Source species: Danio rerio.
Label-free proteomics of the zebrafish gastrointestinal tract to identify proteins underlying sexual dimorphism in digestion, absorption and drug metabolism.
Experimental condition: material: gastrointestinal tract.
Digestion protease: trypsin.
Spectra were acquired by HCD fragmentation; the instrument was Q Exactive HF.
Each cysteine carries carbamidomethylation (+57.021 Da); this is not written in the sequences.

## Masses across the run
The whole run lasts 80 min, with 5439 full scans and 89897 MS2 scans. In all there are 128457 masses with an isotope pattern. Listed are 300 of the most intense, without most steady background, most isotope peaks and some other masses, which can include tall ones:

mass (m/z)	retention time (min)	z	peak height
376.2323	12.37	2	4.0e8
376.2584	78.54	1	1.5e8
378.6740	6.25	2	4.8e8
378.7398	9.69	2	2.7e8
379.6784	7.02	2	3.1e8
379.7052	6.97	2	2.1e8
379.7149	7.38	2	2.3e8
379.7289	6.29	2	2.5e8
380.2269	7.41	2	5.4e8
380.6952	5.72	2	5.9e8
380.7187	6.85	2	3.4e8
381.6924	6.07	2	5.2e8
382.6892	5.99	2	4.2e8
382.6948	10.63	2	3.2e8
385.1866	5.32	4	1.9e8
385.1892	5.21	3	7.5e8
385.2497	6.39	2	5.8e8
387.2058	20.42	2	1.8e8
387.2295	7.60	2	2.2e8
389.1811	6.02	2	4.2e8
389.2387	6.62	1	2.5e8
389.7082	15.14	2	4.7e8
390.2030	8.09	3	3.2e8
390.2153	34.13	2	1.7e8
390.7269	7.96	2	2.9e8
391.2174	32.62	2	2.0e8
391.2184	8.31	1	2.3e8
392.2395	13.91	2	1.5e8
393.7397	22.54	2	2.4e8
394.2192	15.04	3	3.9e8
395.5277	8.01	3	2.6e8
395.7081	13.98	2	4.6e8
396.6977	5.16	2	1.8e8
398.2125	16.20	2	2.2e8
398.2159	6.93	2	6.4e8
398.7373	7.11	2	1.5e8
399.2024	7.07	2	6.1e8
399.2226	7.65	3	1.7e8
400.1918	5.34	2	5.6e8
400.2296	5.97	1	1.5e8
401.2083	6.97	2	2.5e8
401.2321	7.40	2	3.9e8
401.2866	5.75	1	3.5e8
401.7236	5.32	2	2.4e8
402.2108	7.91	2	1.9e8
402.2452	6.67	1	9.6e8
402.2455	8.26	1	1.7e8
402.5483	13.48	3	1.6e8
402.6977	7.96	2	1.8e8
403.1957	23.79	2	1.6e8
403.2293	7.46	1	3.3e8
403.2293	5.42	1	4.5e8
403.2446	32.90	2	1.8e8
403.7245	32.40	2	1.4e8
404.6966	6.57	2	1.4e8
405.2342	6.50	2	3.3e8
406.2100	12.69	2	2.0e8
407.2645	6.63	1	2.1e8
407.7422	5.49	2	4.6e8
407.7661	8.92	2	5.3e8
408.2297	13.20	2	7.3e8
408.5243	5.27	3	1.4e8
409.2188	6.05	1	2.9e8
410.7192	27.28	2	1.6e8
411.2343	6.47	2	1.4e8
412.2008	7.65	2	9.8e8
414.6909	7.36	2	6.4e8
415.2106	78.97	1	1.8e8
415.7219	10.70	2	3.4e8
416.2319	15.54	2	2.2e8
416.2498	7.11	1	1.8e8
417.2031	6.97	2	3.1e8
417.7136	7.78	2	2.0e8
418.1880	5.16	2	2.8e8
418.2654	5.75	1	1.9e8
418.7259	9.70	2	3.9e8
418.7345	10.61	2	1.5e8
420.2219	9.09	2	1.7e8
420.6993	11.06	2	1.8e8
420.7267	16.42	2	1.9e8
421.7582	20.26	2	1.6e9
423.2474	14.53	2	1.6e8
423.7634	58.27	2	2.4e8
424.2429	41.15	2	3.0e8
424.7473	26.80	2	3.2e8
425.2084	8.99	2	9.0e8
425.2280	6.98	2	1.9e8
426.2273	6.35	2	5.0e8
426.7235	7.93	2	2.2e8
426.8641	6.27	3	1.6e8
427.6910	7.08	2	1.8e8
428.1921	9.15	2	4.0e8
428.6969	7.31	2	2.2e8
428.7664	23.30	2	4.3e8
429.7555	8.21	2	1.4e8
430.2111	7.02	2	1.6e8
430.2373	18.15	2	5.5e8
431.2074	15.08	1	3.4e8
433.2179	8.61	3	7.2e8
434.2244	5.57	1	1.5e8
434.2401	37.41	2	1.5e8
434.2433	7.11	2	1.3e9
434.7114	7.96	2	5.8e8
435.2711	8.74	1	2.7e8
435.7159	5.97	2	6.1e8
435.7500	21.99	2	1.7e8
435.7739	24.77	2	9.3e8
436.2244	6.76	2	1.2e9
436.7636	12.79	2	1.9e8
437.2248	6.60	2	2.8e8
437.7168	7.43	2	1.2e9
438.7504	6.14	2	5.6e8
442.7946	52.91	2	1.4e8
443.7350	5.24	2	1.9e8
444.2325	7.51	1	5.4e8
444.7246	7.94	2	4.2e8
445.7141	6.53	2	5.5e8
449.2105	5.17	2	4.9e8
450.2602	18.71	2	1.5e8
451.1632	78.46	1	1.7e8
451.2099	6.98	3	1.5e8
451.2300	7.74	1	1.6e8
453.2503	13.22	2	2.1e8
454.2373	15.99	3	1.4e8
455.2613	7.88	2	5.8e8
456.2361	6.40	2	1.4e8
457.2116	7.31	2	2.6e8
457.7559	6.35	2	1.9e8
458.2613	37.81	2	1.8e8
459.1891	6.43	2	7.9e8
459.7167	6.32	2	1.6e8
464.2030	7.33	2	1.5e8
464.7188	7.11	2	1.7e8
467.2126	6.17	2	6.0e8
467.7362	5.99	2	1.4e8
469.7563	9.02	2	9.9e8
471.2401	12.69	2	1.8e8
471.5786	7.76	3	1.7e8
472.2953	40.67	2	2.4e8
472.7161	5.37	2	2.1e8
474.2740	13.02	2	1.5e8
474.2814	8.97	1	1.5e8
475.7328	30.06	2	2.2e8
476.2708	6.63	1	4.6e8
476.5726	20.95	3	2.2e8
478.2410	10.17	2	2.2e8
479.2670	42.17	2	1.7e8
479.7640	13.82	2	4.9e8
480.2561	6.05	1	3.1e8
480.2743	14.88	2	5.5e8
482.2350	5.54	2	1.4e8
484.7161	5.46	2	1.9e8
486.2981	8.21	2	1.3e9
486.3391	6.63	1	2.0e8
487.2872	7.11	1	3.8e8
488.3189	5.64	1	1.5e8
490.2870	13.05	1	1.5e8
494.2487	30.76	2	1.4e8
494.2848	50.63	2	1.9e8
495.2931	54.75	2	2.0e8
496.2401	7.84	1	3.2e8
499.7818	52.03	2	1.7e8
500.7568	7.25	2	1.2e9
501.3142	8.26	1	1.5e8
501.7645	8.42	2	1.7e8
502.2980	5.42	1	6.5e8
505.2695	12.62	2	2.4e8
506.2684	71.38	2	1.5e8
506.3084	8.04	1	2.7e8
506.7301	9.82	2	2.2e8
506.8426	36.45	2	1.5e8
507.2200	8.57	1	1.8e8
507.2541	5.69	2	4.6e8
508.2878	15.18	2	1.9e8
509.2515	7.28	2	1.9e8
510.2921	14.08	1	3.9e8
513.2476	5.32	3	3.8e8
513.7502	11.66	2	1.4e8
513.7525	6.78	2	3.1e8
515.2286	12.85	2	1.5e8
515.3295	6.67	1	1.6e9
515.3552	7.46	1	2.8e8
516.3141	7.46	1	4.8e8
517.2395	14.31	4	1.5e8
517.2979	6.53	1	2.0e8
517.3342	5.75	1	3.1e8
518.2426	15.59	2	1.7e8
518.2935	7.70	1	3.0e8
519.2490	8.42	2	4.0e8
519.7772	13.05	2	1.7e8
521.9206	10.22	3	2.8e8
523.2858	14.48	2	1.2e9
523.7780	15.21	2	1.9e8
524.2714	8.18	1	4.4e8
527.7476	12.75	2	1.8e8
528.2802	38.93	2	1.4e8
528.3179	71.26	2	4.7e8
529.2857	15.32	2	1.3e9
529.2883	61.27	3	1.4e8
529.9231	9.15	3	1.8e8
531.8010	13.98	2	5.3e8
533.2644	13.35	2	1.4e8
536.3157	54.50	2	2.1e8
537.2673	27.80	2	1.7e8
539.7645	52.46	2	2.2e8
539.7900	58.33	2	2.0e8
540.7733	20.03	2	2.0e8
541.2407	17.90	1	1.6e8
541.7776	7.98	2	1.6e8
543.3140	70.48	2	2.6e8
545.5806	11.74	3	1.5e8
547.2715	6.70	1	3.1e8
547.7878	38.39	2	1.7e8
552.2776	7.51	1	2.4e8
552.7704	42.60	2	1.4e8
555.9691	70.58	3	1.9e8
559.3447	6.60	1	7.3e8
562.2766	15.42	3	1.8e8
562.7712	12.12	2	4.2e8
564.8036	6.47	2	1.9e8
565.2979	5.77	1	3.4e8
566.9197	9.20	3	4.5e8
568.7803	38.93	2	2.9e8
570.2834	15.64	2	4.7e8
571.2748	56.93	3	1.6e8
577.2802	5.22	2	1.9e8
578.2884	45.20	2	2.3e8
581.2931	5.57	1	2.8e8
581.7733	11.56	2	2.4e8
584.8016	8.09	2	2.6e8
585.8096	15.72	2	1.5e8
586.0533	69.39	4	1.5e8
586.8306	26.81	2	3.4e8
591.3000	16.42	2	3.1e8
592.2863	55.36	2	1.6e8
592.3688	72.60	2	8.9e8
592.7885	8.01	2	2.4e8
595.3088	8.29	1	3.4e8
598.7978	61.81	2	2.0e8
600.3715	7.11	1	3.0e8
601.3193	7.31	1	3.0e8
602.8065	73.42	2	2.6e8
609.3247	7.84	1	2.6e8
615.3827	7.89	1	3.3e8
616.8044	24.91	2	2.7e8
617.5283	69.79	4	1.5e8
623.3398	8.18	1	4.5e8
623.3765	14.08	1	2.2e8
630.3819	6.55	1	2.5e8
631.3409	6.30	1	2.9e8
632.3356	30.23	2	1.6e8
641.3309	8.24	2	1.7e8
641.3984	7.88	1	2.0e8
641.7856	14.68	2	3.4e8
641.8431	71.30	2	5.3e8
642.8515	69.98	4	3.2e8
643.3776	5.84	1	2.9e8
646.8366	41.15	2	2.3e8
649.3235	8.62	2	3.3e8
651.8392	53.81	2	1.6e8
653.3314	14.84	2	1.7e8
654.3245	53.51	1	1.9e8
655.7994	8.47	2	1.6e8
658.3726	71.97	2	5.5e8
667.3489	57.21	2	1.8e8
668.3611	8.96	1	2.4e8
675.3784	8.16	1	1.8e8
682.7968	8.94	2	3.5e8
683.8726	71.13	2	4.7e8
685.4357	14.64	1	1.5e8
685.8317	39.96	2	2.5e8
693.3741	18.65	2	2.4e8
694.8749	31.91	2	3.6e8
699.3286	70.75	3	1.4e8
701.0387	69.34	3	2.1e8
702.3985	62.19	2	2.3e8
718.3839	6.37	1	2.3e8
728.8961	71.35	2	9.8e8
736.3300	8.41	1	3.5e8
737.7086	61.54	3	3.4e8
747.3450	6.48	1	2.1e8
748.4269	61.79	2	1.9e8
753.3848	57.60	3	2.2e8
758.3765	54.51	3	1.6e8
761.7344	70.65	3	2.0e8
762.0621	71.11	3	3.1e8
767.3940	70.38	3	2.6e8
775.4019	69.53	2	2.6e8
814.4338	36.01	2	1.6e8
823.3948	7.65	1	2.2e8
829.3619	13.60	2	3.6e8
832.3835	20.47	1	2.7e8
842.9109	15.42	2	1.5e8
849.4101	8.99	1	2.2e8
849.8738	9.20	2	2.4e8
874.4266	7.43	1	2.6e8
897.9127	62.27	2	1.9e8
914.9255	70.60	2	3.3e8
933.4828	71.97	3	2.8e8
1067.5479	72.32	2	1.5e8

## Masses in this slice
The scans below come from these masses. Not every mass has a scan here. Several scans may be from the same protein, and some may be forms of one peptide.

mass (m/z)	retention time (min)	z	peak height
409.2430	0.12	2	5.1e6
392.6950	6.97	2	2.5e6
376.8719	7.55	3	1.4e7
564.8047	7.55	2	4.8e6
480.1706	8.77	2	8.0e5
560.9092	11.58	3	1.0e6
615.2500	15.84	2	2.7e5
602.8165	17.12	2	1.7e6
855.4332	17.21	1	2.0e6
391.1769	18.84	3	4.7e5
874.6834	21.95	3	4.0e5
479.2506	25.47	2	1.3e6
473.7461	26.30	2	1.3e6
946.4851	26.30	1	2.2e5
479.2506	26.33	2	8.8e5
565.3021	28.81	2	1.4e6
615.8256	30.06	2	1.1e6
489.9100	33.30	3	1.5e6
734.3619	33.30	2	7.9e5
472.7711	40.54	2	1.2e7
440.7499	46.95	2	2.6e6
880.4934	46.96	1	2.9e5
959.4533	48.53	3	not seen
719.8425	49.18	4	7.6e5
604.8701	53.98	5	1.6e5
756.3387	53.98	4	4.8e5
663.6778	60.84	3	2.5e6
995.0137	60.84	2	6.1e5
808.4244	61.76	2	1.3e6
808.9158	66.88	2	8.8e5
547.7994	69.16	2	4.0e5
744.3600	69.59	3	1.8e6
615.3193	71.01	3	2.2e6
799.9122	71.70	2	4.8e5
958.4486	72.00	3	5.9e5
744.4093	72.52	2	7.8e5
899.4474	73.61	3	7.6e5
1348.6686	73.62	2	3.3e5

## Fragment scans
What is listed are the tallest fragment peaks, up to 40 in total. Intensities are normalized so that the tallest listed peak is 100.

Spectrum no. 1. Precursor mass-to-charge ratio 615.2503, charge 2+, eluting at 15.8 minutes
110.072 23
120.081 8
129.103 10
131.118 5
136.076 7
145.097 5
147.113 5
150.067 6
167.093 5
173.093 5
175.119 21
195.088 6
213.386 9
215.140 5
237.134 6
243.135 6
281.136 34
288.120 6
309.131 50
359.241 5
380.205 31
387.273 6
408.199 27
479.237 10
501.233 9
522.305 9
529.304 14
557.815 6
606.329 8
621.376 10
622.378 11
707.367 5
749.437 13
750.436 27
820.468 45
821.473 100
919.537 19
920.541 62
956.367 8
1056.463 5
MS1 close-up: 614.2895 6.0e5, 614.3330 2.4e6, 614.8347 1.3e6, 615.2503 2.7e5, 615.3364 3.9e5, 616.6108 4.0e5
Plausible peptides: {"LCSGDGADFCK": 0.60}
Source protein: Sushi domain-containing protein 2 isoform X1 (susd2, A0AC58JNN6), if the peptide is right
Peak identities: 147.113 -> y1; 956.367 -> y9; 129.103 -> y1-H2O; 120.081 -> Imm-F
Probably mixed in: GGGHVAQVYAIR (2+, m/z 614.33): 175.119 -> y1; 309.131 -> b4; 359.241 -> y3; 408.199 -> b5; 479.237 -> b6; 522.305 -> y4; 621.376 -> y5; 820.468 -> y7; 919.537 -> y8

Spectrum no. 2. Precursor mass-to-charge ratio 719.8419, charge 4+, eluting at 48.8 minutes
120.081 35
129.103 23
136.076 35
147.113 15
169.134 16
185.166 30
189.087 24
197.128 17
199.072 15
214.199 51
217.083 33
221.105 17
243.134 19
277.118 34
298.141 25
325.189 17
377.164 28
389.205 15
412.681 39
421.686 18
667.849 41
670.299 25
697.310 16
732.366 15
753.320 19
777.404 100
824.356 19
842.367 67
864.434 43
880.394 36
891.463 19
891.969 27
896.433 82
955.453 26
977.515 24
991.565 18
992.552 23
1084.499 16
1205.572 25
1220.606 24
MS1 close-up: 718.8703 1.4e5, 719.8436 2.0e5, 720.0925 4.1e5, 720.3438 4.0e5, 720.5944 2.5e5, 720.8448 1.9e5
Plausible peptides: {"SHTDTQTALEPVQSCGWLSPPNHGQK at M+1": 0.90}
Source protein: Sushi domain-containing protein 2 isoform X1 (susd2, A0AC58JNN6)
Peak identities: 147.113 -> y1; 777.404 -> y7; 389.205 -> y7^2; 864.434 -> y8; 977.515 -> y9; 1220.606 -> y11; 896.433 -> y16^2; 842.367 -> b8; 421.686 -> b8^2; 955.453 -> b9; 1084.499 -> b10; 129.103 -> y1-H2O; 753.320 -> b7-H2O; 377.164 -> b7-H2O^2; 824.356 -> b8-H2O; 412.681 -> b8-H2O^2; 169.134 -> int PV-CO; 189.087 -> int TD-CO; 197.128 -> int PV; 199.072 -> int TD-H2O; 217.083 -> int TD; 243.134 -> int LE; 325.189 -> int PVQ

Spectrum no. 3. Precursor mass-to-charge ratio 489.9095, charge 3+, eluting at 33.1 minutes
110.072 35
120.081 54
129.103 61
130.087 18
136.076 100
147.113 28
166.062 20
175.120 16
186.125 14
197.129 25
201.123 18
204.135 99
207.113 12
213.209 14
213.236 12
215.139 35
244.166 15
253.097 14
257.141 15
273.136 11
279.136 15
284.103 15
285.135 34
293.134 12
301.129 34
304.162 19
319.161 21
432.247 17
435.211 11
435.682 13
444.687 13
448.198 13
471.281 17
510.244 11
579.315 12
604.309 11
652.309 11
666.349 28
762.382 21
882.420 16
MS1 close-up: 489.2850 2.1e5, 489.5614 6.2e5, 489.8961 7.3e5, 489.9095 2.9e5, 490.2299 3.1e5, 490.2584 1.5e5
Plausible peptides: {"LTDKAFDDELDGK at M+1": 0.75}
Peak identities: 147.113 -> y1; 204.135 -> y2; 319.161 -> y3; 432.247 -> y4; 215.139 -> b2; 129.103 -> y1-H2O; 130.087 -> y1-NH3; 186.125 -> y2-H2O; 197.129 -> b2-H2O; 120.081 -> Imm-F

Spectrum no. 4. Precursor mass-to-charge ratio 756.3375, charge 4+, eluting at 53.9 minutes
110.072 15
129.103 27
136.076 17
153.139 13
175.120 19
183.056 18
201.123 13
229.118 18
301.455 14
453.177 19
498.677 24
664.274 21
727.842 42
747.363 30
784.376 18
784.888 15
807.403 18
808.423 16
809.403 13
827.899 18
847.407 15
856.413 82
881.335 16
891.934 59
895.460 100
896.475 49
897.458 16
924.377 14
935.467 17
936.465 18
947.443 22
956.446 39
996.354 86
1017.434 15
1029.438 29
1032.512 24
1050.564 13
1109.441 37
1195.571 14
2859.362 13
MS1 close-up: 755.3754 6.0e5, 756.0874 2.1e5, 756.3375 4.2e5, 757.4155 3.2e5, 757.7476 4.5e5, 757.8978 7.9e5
Plausible peptides: {"FHTDYGCDIEAGSLCVYHPGAVHCVR at M+2": 0.99}
Source protein: Sushi domain-containing protein 2 isoform X1 (susd2, A0AC58JNN6)
Peak identities: 175.120 -> y1; 895.460 -> y8; 1032.512 -> y9; 1195.571 -> y10; 727.842 -> y12^2; 784.376 -> y13^2; 827.899 -> y14^2; 856.413 -> y15^2; 891.934 -> y16^2; 956.446 -> y17^2; 664.274 -> b5; 881.335 -> b7; 996.354 -> b8; 498.677 -> b8^2; 1109.441 -> b9; 847.407 -> y15-H2O^2; 947.443 -> y17-H2O^2; 201.123 -> int SL; 229.118 -> int DI; 110.072 -> Imm-H; 136.076 -> Imm-Y

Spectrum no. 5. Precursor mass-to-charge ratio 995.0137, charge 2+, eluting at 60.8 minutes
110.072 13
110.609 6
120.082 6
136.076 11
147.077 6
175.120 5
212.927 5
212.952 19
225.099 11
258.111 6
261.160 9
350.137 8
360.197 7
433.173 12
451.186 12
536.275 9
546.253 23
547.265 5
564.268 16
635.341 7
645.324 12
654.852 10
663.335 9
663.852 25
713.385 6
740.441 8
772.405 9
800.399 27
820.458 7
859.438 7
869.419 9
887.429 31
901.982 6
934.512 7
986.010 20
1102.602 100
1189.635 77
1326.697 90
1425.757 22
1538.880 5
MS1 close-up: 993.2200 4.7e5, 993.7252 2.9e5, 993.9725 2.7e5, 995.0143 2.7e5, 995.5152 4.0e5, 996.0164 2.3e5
Plausible peptides: {"GEYTLVHSPAFQLSVQGR": 0.99}
Source protein: Sushi domain-containing protein 2 isoform X1 (susd2, A0AC58JNN6)
Peak identities: 175.120 -> y1; 360.197 -> y3; 934.512 -> y8; 1102.602 -> y10; 1189.635 -> y11; 1326.697 -> y12; 663.852 -> y12^2; 1425.757 -> y13; 713.385 -> y13^2; 820.458 -> y15^2; 901.982 -> y16^2; 350.137 -> b3; 451.186 -> b4; 564.268 -> b5; 663.335 -> b6; 800.399 -> b7; 887.429 -> b8; 654.852 -> y12-H2O^2; 433.173 -> b4-H2O; 546.253 -> b5-H2O; 645.324 -> b6-H2O; 869.419 -> b8-H2O; 536.275 -> a5; 635.341 -> a6; 772.405 -> a7; 859.438 -> a8; 986.010 -> p-H2O^2; 225.099 -> int HS; 110.072 -> Imm-H; 120.082 -> Imm-F; 136.076 -> Imm-Y

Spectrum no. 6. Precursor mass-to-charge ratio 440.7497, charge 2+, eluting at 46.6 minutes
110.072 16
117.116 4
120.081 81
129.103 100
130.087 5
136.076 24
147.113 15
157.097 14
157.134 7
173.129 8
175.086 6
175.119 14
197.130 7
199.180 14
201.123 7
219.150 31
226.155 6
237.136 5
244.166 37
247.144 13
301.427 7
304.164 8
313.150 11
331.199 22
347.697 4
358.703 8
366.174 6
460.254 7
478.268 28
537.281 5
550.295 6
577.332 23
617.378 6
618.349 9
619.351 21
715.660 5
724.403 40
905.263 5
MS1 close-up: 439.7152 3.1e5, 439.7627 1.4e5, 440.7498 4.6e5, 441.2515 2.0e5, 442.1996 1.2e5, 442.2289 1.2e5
Plausible peptides: {"GVFVFSPK": 0.99}
Source protein: Sushi domain-containing protein 2 isoform X1 (susd2, A0AC58JNN6)
Peak identities: 147.113 -> y1; 244.166 -> y2; 331.199 -> y3; 478.268 -> y4; 577.332 -> y5; 724.403 -> y6; 157.097 -> b2; 304.164 -> b3; 550.295 -> b5; 130.087 -> y1-NH3; 226.155 -> y2-H2O; 460.254 -> y4-H2O; 129.103 -> a2; 219.150 -> int VF-CO; 247.144 -> int VF; 120.081 -> Imm-F

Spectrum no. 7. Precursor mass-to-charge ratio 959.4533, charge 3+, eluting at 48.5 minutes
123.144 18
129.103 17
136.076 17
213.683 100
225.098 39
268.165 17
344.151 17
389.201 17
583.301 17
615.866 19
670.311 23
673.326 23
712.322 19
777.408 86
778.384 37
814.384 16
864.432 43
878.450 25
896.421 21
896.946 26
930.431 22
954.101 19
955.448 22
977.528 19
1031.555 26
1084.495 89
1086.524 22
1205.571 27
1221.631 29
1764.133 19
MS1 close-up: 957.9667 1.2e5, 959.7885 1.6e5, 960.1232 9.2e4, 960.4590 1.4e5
Plausible peptides: {"SHTDTQTALEPVQSCGWLSPPNHGQK at M+1": 0.90}
Source protein: Sushi domain-containing protein 2 isoform X1 (susd2, A0AC58JNN6)
Peak identities: 583.301 -> y5; 777.408 -> y7; 389.201 -> y7^2; 864.432 -> y8; 977.528 -> y9; 896.421 -> y16^2; 225.098 -> b2; 955.448 -> b9; 1084.495 -> b10; 129.103 -> y1-H2O

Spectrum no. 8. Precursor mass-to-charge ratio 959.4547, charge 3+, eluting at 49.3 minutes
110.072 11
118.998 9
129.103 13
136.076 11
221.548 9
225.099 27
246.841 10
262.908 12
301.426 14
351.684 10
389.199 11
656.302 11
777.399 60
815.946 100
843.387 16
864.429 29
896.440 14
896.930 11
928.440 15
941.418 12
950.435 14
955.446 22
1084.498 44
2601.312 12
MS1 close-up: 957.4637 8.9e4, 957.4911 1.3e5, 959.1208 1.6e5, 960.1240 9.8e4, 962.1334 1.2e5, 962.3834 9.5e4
Plausible peptides: {"SHTDTQTALEPVQSCGWLSPPNHGQK at M+1": 0.60}
Source protein: Sushi domain-containing protein 2 isoform X1 (susd2, A0AC58JNN6), if the peptide is right
Peak identities: 777.399 -> y7; 389.199 -> y7^2; 864.429 -> y8; 896.440 -> y16^2; 225.099 -> b2; 955.446 -> b9; 1084.498 -> b10; 129.103 -> y1-H2O; 941.418 -> b17-NH3^2; 110.072 -> Imm-H

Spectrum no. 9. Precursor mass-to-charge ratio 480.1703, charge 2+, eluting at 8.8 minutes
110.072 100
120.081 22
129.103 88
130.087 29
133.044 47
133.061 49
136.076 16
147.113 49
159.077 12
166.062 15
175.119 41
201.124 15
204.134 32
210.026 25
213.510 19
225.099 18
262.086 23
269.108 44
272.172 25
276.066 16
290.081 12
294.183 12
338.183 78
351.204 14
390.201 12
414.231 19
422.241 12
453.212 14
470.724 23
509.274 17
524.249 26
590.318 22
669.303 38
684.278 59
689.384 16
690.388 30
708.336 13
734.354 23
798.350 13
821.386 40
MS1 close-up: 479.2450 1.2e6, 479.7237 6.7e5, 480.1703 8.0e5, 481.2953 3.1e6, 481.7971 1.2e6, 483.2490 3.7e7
Plausible peptides: {"DCCADYR": 0.99}
Source protein: Sushi domain-containing protein 2 isoform X1 (susd2, A0AC58JNN6)
Peak identities: 175.119 -> y1; 338.183 -> y2; 453.212 -> y3; 524.249 -> y4; 684.278 -> y5; 276.066 -> b2; 133.044 -> Imm-C(cam); 136.076 -> Imm-Y
Probably mixed in: CECSAGFK (2+, m/z 479.69): 147.113 -> y1; 290.081 -> b2; 294.183 -> y2; 351.204 -> y3; 422.241 -> y4; 509.274 -> y5; 669.303 -> y6; 798.350 -> y7

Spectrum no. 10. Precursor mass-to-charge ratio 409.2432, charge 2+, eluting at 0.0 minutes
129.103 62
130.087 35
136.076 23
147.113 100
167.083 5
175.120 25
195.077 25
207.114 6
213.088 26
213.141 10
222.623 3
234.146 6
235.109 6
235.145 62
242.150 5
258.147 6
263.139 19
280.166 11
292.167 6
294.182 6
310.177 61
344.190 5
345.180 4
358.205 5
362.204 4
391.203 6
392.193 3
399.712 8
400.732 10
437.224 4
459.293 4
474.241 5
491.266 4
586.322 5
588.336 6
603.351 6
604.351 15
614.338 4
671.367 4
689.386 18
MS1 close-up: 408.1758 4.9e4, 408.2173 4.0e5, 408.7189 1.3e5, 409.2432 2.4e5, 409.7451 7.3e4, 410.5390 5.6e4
Plausible peptides: {"KTELAQK": 0.98}
Source protein: IST1 homolog (ist1, Q7ZVT1)
Peak identities: 147.113 -> y1; 459.293 -> y4; 588.336 -> y5; 689.386 -> y6; 671.367 -> b6; 129.103 -> y1-H2O; 130.087 -> y1-NH3; 258.147 -> y2-NH3; 400.732 -> p-NH3^2

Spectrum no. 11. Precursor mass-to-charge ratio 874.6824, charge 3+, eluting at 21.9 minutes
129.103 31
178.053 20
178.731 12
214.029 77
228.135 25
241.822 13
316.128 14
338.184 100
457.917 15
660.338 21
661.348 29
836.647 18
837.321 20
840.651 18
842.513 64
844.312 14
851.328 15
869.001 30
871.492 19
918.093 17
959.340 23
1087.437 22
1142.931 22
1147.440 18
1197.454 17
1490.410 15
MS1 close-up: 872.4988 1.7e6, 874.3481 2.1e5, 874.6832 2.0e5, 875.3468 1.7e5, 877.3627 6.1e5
Plausible peptides: {"LNTCSCHATCESLKDCCADYR at M+1": 0.90}
Source protein: Sushi domain-containing protein 2 isoform X1 (susd2, A0AC58JNN6)
Peak identities: 338.184 -> y2; 844.312 -> y6; 959.340 -> y7; 1087.437 -> y8; 1197.454 -> y19^2; 228.135 -> b2

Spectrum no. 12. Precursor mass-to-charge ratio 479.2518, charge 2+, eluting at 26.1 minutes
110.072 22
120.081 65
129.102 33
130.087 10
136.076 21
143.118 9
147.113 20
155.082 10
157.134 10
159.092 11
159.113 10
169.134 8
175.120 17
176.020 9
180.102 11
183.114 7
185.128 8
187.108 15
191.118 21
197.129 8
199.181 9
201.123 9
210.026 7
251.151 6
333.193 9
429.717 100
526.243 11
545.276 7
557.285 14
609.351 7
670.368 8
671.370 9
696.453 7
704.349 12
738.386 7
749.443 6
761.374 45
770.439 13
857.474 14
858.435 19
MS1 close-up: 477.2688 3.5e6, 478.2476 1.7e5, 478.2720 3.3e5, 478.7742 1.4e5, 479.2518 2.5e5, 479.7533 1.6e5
Plausible peptides: {"VPGFSHWK": 0.99}
Source protein: Sushi domain-containing protein 2 isoform X1 (susd2, A0AC58JNN6)
Peak identities: 147.113 -> y1; 333.193 -> y2; 557.285 -> y4; 704.349 -> y5; 761.374 -> y6; 858.435 -> y7; 429.717 -> y7^2; 197.129 -> b2; 129.102 -> y1-H2O; 130.087 -> y1-NH3; 169.134 -> a2; 155.082 -> int PG; 526.243 -> int PGFSH; 110.072 -> Imm-H; 120.081 -> Imm-F; 159.092 -> Imm-W

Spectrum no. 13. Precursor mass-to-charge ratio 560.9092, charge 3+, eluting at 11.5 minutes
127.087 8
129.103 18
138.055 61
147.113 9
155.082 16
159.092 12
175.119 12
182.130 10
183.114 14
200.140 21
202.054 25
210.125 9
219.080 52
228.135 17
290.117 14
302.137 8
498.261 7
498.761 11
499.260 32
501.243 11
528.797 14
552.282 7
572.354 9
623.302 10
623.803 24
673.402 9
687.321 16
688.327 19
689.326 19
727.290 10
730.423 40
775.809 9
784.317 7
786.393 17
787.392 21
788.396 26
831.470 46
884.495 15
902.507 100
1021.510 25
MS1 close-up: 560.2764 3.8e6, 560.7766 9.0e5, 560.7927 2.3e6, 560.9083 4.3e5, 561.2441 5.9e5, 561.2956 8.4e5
Plausible peptides: {"LNTCSCHATCESLK": 0.60}
Source protein: Sushi domain-containing protein 2 isoform X1 (susd2, A0AC58JNN6), if the peptide is right
Peak identities: 147.113 -> y1; 727.290 -> y12^2; 784.317 -> y13^2; 228.135 -> b2; 129.103 -> y1-H2O; 775.809 -> y13-NH3^2; 210.125 -> b2-H2O; 200.140 -> a2

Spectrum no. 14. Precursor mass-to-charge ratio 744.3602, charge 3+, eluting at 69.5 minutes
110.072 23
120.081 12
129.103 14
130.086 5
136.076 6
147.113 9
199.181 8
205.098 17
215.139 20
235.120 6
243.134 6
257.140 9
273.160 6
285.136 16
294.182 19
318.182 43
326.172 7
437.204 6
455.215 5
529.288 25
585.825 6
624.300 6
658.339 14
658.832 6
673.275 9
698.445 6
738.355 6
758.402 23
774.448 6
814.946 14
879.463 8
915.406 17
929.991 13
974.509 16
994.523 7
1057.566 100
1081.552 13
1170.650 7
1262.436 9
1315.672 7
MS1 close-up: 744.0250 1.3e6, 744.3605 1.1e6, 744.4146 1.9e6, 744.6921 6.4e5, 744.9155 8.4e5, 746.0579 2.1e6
Plausible peptides: {"HFCLDIEPHSGSLLGGTDFK at M+1": 0.90}
Source protein: Sushi domain-containing protein 2 isoform X1 (susd2, A0AC58JNN6)
Peak identities: 147.113 -> y1; 294.182 -> y2; 624.300 -> y6; 994.523 -> y10; 1081.552 -> y11; 1315.672 -> y13; 658.339 -> y13^2; 285.136 -> b2; 673.275 -> b5; 915.406 -> b7; 129.103 -> y1-H2O; 130.086 -> y1-NH3; 257.140 -> a2; 738.355 -> p-NH3^3; 455.215 -> int DIEP; 110.072 -> Imm-H; 120.081 -> Imm-F

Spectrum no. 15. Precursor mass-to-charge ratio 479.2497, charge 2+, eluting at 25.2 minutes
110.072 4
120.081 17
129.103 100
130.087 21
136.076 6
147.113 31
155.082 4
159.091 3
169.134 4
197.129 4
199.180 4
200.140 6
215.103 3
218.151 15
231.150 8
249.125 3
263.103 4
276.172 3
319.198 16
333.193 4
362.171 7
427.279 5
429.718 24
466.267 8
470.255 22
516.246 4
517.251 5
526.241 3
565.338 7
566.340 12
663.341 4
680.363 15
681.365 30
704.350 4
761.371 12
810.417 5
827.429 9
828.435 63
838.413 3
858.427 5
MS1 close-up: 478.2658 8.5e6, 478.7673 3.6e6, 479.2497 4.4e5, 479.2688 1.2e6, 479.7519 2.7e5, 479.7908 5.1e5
The same precursor as scan 12. Recurring here: that scan's b2, y1, y2, y5, y6, y7 and y7^2.
Plausible peptides: {"VPGFSHWK": 0.99}
Source protein: Sushi domain-containing protein 2 isoform X1 (susd2, A0AC58JNN6)
Peak identities: 147.113 -> y1; 333.193 -> y2; 470.255 -> y3; 704.350 -> y5; 761.371 -> y6; 858.427 -> y7; 429.718 -> y7^2; 197.129 -> b2; 129.103 -> y1-H2O; 130.087 -> y1-NH3; 169.134 -> a2; 526.241 -> int PGFSH; 110.072 -> Imm-H; 120.081 -> Imm-F; 159.091 -> Imm-W
Probably mixed in: KFDVFTAK (2+, m/z 478.27): 218.151 -> y2; 276.172 -> b2; 319.198 -> y3; 466.267 -> y4; 565.338 -> y5; 680.363 -> y6; 827.429 -> y7

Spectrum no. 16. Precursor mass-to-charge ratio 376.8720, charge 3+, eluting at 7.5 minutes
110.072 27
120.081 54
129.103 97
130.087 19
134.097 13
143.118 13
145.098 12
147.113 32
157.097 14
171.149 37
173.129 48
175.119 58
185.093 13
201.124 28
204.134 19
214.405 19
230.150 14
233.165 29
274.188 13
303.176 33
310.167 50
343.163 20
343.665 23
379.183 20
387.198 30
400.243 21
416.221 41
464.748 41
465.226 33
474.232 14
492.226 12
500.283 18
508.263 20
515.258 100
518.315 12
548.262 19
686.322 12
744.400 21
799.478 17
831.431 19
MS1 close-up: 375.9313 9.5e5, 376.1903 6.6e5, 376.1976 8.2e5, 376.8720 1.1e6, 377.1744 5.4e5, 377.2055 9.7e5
Plausible peptides: {"ISPSTKPDGAR": 0.99}
Source protein: Sushi domain-containing protein 2 isoform X1 (susd2, A0AC58JNN6)
Peak identities: 175.119 -> y1; 303.176 -> y3; 515.258 -> y5; 744.400 -> y7; 831.431 -> y8; 416.221 -> y8^2; 464.748 -> y9^2; 310.167 -> y9^3; 508.263 -> y10^2; 201.124 -> b2; 173.129 -> a2

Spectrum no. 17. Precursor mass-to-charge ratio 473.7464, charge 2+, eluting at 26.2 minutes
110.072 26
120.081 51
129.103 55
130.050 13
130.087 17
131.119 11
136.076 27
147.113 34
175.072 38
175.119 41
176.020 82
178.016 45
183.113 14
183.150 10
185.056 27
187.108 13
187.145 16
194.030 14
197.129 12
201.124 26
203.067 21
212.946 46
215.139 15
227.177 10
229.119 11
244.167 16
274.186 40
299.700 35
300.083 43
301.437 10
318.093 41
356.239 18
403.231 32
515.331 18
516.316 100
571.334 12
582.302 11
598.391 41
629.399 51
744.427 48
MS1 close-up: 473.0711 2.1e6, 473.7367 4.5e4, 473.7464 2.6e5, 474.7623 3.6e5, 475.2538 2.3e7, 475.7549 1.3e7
Plausible peptides: {"DSDIIEVR": 0.99}
Source protein: Sushi domain-containing protein 2 isoform X1 (susd2, A0AC58JNN6)
Peak identities: 175.119 -> y1; 274.186 -> y2; 403.231 -> y3; 516.316 -> y4; 629.399 -> y5; 744.427 -> y6; 203.067 -> b2; 318.093 -> b3; 185.056 -> b2-H2O; 300.083 -> b3-H2O; 175.072 -> a2; 201.124 -> int DI-CO; 227.177 -> int II; 229.119 -> int DI

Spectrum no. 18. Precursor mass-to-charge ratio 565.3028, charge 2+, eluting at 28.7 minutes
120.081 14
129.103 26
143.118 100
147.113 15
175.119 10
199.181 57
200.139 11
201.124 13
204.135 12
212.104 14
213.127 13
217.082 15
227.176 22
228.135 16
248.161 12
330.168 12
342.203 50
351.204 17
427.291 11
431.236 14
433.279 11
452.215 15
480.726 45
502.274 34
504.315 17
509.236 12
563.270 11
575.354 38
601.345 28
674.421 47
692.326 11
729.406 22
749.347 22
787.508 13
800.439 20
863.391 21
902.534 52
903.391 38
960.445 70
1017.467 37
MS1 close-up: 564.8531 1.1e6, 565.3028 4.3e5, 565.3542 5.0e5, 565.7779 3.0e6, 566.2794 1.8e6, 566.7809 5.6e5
Plausible peptides: {"TDLAQVAGAAGR": 0.99}
Source protein: Eukaryotic translation initiation factor 3 subunit F (eif3f, A0A8M1NXK7)
Peak identities: 175.119 -> y1; 431.236 -> y5; 502.274 -> y6; 601.345 -> y7; 729.406 -> y8; 800.439 -> y9; 217.082 -> b2; 330.168 -> b3

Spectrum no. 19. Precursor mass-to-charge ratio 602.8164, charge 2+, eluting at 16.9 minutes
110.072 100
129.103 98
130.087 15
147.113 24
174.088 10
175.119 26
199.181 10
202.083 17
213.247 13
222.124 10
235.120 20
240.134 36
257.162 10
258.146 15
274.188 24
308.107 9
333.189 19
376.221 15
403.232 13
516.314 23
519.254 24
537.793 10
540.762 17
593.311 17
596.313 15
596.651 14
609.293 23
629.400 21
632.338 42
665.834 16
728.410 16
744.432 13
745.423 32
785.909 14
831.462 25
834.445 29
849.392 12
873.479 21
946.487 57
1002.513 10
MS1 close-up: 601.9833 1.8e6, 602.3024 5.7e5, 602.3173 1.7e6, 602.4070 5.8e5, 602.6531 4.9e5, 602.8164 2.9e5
Plausible peptides: {"EKDSDIIEVR at M+1": 0.99}
Source protein: Sushi domain-containing protein 2 isoform X1 (susd2, A0AC58JNN6)
Peak identities: 175.119 -> y1; 274.188 -> y2; 403.232 -> y3; 516.314 -> y4; 629.400 -> y5; 744.432 -> y6; 831.462 -> y7; 946.487 -> y8; 537.793 -> y9^2; 258.146 -> b2; 257.162 -> y2-NH3; 240.134 -> b2-H2O; 593.311 -> p-H2O^2

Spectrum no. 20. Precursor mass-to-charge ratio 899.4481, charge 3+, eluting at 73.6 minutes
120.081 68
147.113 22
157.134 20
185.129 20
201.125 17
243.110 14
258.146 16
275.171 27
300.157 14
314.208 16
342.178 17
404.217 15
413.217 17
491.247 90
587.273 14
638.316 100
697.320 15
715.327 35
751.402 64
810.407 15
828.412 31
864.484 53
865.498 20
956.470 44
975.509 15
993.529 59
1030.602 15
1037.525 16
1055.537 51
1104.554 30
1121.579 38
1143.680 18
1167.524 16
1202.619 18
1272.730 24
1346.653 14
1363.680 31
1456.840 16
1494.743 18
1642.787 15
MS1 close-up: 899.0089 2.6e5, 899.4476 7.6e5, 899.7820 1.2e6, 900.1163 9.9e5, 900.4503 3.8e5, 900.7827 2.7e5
Plausible peptides: {"LADTADQLQVFMNQQELLFSEQK": 0.99}
Source protein: Sushi domain-containing protein 2 isoform X1 (susd2, A0AC58JNN6)
Peak identities: 147.113 -> y1; 275.171 -> y2; 404.217 -> y3; 491.247 -> y4; 638.316 -> y5; 751.402 -> y6; 864.484 -> y7; 993.529 -> y8; 1121.579 -> y9; 1363.680 -> y11; 1494.743 -> y12; 185.129 -> b2; 300.157 -> b3; 587.273 -> b6; 715.327 -> b7; 828.412 -> b8; 956.470 -> b9; 1055.537 -> b10; 1202.619 -> b11; 258.146 -> y2-NH3; 975.509 -> y8-H2O; 1104.554 -> y9-NH3; 1346.653 -> y11-NH3; 697.320 -> b7-H2O; 810.407 -> b8-H2O; 1037.525 -> b10-H2O; 157.134 -> a2; 243.110 -> int NQ; 120.081 -> Imm-F

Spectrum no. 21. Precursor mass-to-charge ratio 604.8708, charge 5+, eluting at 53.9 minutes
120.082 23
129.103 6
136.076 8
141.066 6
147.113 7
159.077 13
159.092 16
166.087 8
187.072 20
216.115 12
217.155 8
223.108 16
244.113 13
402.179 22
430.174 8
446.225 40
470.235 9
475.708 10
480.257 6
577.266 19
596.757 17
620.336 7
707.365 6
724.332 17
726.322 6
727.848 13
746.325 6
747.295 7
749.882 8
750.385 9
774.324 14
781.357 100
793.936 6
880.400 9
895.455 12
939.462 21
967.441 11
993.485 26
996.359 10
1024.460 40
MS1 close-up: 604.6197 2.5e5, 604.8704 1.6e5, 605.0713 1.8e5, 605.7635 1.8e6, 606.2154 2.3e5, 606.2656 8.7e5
Plausible peptides: {"FHTDYGCDIEAGSLCVYHPGAVHCVR": 0.60}
Source protein: Sushi domain-containing protein 2 isoform X1 (susd2, A0AC58JNN6), if the peptide is right
Peak identities: 895.455 -> y8; 727.848 -> y12^2; 996.359 -> b8; 120.082 -> Imm-F; 136.076 -> Imm-Y

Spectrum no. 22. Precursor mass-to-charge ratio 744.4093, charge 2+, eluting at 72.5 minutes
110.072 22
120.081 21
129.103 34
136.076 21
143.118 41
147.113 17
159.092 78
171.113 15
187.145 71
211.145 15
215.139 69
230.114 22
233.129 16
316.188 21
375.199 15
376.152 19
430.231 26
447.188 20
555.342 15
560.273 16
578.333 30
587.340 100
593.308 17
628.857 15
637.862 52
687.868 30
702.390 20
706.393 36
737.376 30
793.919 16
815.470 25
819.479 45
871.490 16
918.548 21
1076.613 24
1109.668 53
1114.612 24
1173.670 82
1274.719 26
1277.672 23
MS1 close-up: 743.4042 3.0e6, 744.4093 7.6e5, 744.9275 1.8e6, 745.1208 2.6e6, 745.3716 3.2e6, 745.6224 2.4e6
Plausible peptides: {"IPYDAILDLVNNK": 0.99}
Source protein: Sulfhydryl oxidase (qsox2, F1QJL3)
Peak identities: 147.113 -> y1; 375.199 -> y3; 815.470 -> y7; 1114.612 -> y10; 1277.672 -> y11; 687.868 -> y12^2; 211.145 -> b2; 560.273 -> b5; 129.103 -> y1-H2O; 376.152 -> int PYD; 447.188 -> int PYDA; 136.076 -> Imm-Y

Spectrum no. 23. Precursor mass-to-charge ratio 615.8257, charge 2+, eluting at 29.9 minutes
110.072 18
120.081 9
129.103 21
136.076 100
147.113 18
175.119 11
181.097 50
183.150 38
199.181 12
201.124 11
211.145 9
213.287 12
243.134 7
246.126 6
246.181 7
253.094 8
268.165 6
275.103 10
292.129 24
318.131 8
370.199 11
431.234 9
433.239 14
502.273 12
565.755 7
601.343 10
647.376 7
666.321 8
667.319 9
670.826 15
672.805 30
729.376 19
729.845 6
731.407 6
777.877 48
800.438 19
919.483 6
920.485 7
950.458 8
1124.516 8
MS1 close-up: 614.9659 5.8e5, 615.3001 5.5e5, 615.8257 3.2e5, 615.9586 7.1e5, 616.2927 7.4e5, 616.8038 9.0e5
Against scan 18, the neutral mass is about 101.05 Da heavier. Recurring here: that scan's y1, y5, y6, y7 and y9. Moved by the same mass: that scan's b2 to 318.131 (b3 here).
Plausible peptides: {"TTDLAQVAGAAGR": 0.90}
Source protein: Eukaryotic translation initiation factor 3 subunit F (eif3f, A0A8M1NXK7)
Peak identities: 175.119 -> y1; 431.234 -> y5; 502.273 -> y6; 601.343 -> y7; 800.438 -> y9; 318.131 -> b3; 729.376 -> b7

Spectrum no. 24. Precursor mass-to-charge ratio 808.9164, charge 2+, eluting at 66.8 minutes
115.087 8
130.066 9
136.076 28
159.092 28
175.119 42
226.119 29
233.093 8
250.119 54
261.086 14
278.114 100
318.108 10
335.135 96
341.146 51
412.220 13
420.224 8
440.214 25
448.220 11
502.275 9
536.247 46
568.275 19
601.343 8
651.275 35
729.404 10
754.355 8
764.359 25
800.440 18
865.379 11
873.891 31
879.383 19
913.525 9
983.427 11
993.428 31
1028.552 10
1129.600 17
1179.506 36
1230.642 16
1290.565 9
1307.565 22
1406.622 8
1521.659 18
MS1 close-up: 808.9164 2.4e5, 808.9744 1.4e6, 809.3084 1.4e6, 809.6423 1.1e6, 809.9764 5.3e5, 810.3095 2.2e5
Compared with scan 23, this peptide measures about 386.18 Da heavier. Shared peaks include scan 23's y1, y6, y7 and y9.
Plausible peptides: {"TN[Deamidated]GLTTDLAQVAGAAGR": 0.90}
Source protein: Eukaryotic translation initiation factor 3 subunit F (eif3f, A0A8M1NXK7)
Peak identities: 175.119 -> y1; 502.275 -> y6; 601.343 -> y7; 729.404 -> y8; 800.440 -> y9; 913.525 -> y10; 1028.552 -> y11; 1129.600 -> y12; 1230.642 -> y13

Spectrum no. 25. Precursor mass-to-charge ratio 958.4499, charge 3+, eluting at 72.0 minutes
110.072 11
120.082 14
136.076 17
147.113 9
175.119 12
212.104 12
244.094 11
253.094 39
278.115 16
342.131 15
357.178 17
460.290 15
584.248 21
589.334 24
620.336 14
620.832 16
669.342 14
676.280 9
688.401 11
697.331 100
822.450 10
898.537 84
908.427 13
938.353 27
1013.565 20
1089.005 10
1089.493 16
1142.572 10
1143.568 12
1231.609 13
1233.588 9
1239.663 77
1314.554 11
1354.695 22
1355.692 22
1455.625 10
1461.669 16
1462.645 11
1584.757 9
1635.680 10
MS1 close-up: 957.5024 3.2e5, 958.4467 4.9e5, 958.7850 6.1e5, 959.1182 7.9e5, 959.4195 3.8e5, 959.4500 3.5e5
Plausible peptides: {"HDPSFIPNFSM[Oxidation]TEDPEDPLVEATLR": 0.99}
Source protein: Sushi domain-containing protein 2 isoform X1 (susd2, A0AC58JNN6)
Peak identities: 175.119 -> y1; 460.290 -> y4; 589.334 -> y5; 688.401 -> y6; 898.537 -> y8; 1013.565 -> y9; 1239.663 -> y11; 620.336 -> y11^2; 1354.695 -> y12; 1089.005 -> y19^2; 253.094 -> b2; 584.248 -> b5; 697.331 -> b6; 908.427 -> b8; 669.342 -> y12-NH3^2; 212.104 -> int PN; 342.131 -> int EDP; 110.072 -> Imm-H; 120.082 -> Imm-F; 620.832 -> y11^2 isotope; 1355.692 -> y12 isotope

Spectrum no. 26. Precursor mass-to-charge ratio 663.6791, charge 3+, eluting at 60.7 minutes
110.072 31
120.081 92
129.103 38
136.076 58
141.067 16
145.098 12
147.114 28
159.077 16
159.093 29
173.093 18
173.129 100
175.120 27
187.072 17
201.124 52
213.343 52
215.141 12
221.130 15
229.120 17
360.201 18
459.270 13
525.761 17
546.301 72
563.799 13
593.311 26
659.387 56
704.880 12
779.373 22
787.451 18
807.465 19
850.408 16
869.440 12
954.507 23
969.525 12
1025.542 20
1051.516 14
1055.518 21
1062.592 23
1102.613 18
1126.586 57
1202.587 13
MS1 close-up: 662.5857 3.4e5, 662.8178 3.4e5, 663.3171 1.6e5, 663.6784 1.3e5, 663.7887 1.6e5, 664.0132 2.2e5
Same neutral mass as scan 5, in a different charge state and at about the same time. The peaks in common include scan 5's y1, y3 and y10.
Plausible peptides: {"GEYTLVHSPAFQLSVQGR": 0.99}
Source protein: Sushi domain-containing protein 2 isoform X1 (susd2, A0AC58JNN6)
Peak identities: 175.120 -> y1; 360.201 -> y3; 459.270 -> y4; 546.301 -> y5; 659.387 -> y6; 787.451 -> y7; 1102.613 -> y10; 187.072 -> b2; 1055.518 -> b10; 1202.587 -> b11; 704.880 -> y13-NH3^2; 159.077 -> a2; 215.141 -> int TL; 110.072 -> Imm-H; 120.081 -> Imm-F; 136.076 -> Imm-Y
Probably mixed in: TVTAM[Oxidation]DVVYALK (2+, m/z 663.85): 147.114 -> y1; 201.124 -> b2; 807.465 -> y7; 954.507 -> y8; 1025.542 -> y9; 1126.586 -> y10

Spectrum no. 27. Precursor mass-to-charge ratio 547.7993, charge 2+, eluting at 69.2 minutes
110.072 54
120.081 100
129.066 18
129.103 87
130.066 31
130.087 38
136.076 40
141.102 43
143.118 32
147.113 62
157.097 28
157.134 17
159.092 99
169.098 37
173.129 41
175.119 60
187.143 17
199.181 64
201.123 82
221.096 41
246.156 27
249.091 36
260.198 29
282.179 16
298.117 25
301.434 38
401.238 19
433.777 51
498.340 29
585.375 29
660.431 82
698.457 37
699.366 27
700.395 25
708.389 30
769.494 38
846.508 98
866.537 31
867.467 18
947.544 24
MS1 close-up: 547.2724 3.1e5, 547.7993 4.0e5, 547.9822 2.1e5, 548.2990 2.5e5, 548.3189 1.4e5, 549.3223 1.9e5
Plausible peptides: {"M[Oxidation]TWISSLIK": 0.99}
Source protein: Sushi domain-containing protein 2 isoform X1 (susd2, A0AC58JNN6)
Peak identities: 147.113 -> y1; 260.198 -> y2; 660.431 -> y6; 846.508 -> y7; 249.091 -> b2; 129.103 -> y1-H2O; 130.087 -> y1-NH3; 221.096 -> a2; 401.238 -> int ISSL; 159.092 -> Imm-W

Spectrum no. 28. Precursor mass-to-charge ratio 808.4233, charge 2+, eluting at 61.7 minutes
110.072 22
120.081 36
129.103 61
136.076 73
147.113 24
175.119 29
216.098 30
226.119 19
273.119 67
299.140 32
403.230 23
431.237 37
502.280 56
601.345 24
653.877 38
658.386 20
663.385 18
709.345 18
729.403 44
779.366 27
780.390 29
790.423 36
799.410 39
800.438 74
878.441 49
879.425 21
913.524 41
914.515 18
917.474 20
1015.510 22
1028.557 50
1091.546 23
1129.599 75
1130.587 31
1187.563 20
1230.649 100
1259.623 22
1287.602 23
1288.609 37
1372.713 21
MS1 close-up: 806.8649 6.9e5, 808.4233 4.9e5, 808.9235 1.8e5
Compared with scan 24, this peptide measures about 0.99 Da lighter. Recurring here: scan 24's y6, y7, y8, y9, y10, y11, y12 and y13.
Plausible peptides: {"TNGLTTDLAQVAGAAGR": 0.99}
Source protein: Eukaryotic translation initiation factor 3 subunit F (eif3f, A0A8M1NXK7)
Peak identities: 175.119 -> y1; 431.237 -> y5; 502.280 -> y6; 601.345 -> y7; 729.403 -> y8; 800.438 -> y9; 913.524 -> y10; 1028.557 -> y11; 1129.599 -> y12; 1230.649 -> y13; 216.098 -> b2; 273.119 -> b3; 1015.510 -> b10

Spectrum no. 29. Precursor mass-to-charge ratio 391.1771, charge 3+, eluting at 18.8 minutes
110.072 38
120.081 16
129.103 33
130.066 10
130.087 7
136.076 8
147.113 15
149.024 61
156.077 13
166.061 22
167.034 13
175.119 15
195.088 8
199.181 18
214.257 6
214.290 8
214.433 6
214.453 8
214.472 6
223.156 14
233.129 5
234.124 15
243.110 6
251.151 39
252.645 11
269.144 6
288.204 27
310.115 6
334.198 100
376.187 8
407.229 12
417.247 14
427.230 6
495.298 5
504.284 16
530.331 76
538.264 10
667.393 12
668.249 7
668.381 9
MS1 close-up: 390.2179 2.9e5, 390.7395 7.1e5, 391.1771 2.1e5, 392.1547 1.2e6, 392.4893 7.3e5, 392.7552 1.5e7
Plausible peptides: {"GHDWGDPPYK": 0.99}
Source protein: Sushi domain-containing protein 2 isoform X1 (susd2, A0AC58JNN6)
Peak identities: 147.113 -> y1; 407.229 -> y3; 504.284 -> y4; 252.645 -> y4^2; 195.088 -> b2; 310.115 -> b3; 668.249 -> b6; 129.103 -> y1-H2O; 130.087 -> y1-NH3; 110.072 -> Imm-H; 136.076 -> Imm-Y

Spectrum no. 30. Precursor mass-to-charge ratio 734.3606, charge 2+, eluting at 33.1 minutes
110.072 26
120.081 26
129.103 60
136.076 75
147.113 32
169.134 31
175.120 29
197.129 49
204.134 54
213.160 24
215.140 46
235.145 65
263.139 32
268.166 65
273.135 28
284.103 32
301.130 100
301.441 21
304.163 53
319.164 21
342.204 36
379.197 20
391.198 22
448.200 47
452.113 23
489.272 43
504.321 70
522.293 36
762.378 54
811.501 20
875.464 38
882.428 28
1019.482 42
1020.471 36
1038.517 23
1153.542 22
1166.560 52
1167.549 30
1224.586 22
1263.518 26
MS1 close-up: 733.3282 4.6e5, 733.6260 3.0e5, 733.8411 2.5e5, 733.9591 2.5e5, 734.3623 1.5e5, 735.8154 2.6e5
Plausible peptides: {"EIADYLSAGKDER at M+1": 0.99}
Source protein: IST1 homolog (ist1, Q7ZVT1)
Peak identities: 175.120 -> y1; 304.163 -> y2; 762.378 -> y7; 875.464 -> y8; 1038.517 -> y9; 1153.542 -> y10; 1224.586 -> y11; 215.140 -> a2; 136.076 -> Imm-Y

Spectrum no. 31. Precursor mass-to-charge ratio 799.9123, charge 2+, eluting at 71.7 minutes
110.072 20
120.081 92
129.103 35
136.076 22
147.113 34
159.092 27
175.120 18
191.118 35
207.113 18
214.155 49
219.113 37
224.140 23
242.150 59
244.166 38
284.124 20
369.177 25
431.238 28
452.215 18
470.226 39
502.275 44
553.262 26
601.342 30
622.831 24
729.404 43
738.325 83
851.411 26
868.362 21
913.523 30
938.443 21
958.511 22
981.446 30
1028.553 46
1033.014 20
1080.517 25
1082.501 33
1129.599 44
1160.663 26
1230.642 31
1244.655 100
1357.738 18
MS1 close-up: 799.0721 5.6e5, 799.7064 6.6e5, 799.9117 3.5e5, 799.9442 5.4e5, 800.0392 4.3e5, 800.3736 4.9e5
Against scan 28, the neutral mass is about 17.02 Da lighter. The peaks in common include that scan's y5, y6, y7, y8, y10, y11, y12 and y13.
Plausible peptides: {"TN[Ammonia-loss]GLTTDLAQVAGAAGR": 0.70}
Source protein: Eukaryotic translation initiation factor 3 subunit F (eif3f, A0A8M1NXK7), if the peptide is right
Peak identities: 175.120 -> y1; 431.238 -> y5; 502.275 -> y6; 601.342 -> y7; 729.404 -> y8; 913.523 -> y10; 1028.553 -> y11; 1129.599 -> y12; 1230.642 -> y13; 369.177 -> b4; 470.226 -> b5; 452.215 -> b5-H2O; 553.262 -> b6-H2O; 981.446 -> b10-NH3; 1080.517 -> b11-NH3

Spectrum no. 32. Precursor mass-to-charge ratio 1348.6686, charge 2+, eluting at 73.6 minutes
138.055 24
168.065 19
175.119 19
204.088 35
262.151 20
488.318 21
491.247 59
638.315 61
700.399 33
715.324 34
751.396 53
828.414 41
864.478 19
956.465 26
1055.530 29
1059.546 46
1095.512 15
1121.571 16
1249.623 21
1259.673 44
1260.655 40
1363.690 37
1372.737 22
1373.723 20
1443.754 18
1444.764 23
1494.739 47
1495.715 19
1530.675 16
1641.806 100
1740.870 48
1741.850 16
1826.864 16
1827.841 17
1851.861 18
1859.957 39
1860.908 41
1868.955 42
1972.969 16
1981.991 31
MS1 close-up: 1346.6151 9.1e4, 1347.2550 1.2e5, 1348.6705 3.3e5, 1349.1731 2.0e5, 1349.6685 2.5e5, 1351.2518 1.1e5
The same neutral mass as scan 20, in a different charge state and at about the same time. Shared peaks include that scan's b10, y4, y5, y6, y7, y9, y11 and y12.
Plausible peptides: {"LADTADQLQVFMNQQELLFSEQK": 0.99}
Source protein: Sushi domain-containing protein 2 isoform X1 (susd2, A0AC58JNN6)
Peak identities: 491.247 -> y4; 638.315 -> y5; 751.396 -> y6; 864.478 -> y7; 1121.571 -> y9; 1249.623 -> y10; 1363.690 -> y11; 1494.739 -> y12; 1641.806 -> y13; 1740.870 -> y14; 1868.955 -> y15; 1981.991 -> y16; 715.324 -> b7; 828.414 -> b8; 956.465 -> b9; 1055.530 -> b10; 1851.861 -> y15-NH3
Probably mixed in: YNSWATINDWAISISSANPDLISR (2+, m/z 1347.66): 175.119 -> y1; 262.151 -> y2; 488.318 -> y4; 700.399 -> y6; 1059.546 -> y10; 1372.737 -> y13

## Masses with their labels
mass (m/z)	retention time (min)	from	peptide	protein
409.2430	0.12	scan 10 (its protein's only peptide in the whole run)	KTELAQK	ist1 (rests on one peptide)
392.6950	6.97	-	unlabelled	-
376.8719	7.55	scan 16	ISPSTKPDGAR	susd2
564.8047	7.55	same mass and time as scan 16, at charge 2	ISPSTKPDGAR	susd2
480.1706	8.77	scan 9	DCCADYR	susd2
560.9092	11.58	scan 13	LNTCSCHATCESLK (uncertain)	susd2, if the peptide is right
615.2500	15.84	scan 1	LCSGDGADFCK (uncertain)	susd2, if the peptide is right
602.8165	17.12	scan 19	EKDSDIIEVR at M+1	susd2
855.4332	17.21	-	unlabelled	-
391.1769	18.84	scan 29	GHDWGDPPYK	susd2
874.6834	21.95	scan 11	LNTCSCHATCESLKDCCADYR at M+1	susd2
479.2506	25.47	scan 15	VPGFSHWK	susd2
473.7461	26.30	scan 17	DSDIIEVR	susd2
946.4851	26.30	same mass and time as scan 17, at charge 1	DSDIIEVR	susd2
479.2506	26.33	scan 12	VPGFSHWK	susd2
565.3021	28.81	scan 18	TDLAQVAGAAGR	eif3f
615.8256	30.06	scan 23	TTDLAQVAGAAGR	eif3f
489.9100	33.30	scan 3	LTDKAFDDELDGK at M+1 (uncertain)	-
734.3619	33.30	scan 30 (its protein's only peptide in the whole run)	EIADYLSAGKDER at M+1	ist1 (rests on one peptide)
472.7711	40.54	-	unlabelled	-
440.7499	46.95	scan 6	GVFVFSPK	susd2
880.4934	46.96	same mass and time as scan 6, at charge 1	GVFVFSPK	susd2
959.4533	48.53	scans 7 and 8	SHTDTQTALEPVQSCGWLSPPNHGQK at M+1	susd2
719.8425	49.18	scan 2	SHTDTQTALEPVQSCGWLSPPNHGQK at M+1	susd2
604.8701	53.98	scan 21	FHTDYGCDIEAGSLCVYHPGAVHCVR (uncertain)	susd2, if the peptide is right
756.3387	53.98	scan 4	FHTDYGCDIEAGSLCVYHPGAVHCVR at M+2	susd2
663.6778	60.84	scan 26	GEYTLVHSPAFQLSVQGR	susd2
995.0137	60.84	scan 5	GEYTLVHSPAFQLSVQGR	susd2
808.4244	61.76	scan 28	TNGLTTDLAQVAGAAGR	eif3f
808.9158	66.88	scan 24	TN[Deamidated]GLTTDLAQVAGAAGR	eif3f
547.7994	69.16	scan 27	M[Oxidation]TWISSLIK	susd2
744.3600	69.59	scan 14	HFCLDIEPHSGSLLGGTDFK at M+1	susd2
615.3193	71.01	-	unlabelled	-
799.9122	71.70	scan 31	TN[Ammonia-loss]GLTTDLAQVAGAAGR (uncertain)	eif3f, if the peptide is right
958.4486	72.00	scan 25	HDPSFIPNFSM[Oxidation]TEDPEDPLVEATLR	susd2
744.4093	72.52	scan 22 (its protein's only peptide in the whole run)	IPYDAILDLVNNK	qsox2 (rests on one peptide)
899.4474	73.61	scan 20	LADTADQLQVFMNQQELLFSEQK	susd2
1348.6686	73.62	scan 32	LADTADQLQVFMNQQELLFSEQK	susd2

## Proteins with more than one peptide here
- Scans 2, 4, 5, 6, 7, 9, 11, 12, 14, 15, 16, 17, 19, 20, 25, 26, 27, 29 and 32: 15 peptides of Sushi domain-containing protein 2 isoform X1 (susd2, A0AC58JNN6). These scans cover residues 34-74, 172-180, 243-253, 319-344, 381-390, 395-402, 461-478, 502-534, 540-547, 649-673 and 705-730 of its 825 residues. Scans 1, 8, 13 and 21 may belong here too.
- Scans 10 and 30: 2 peptides of IST1 homolog (ist1, Q7ZVT1). These scans cover residues 29-35 and 39-51 of its 354 residues.
- Scans 18, 23, 24 and 28: 3 peptides of Eukaryotic translation initiation factor 3 subunit F (eif3f, A0A8M1NXK7). These scans cover residues 178-194 of its 273 residues. Scan 31 may belong here too.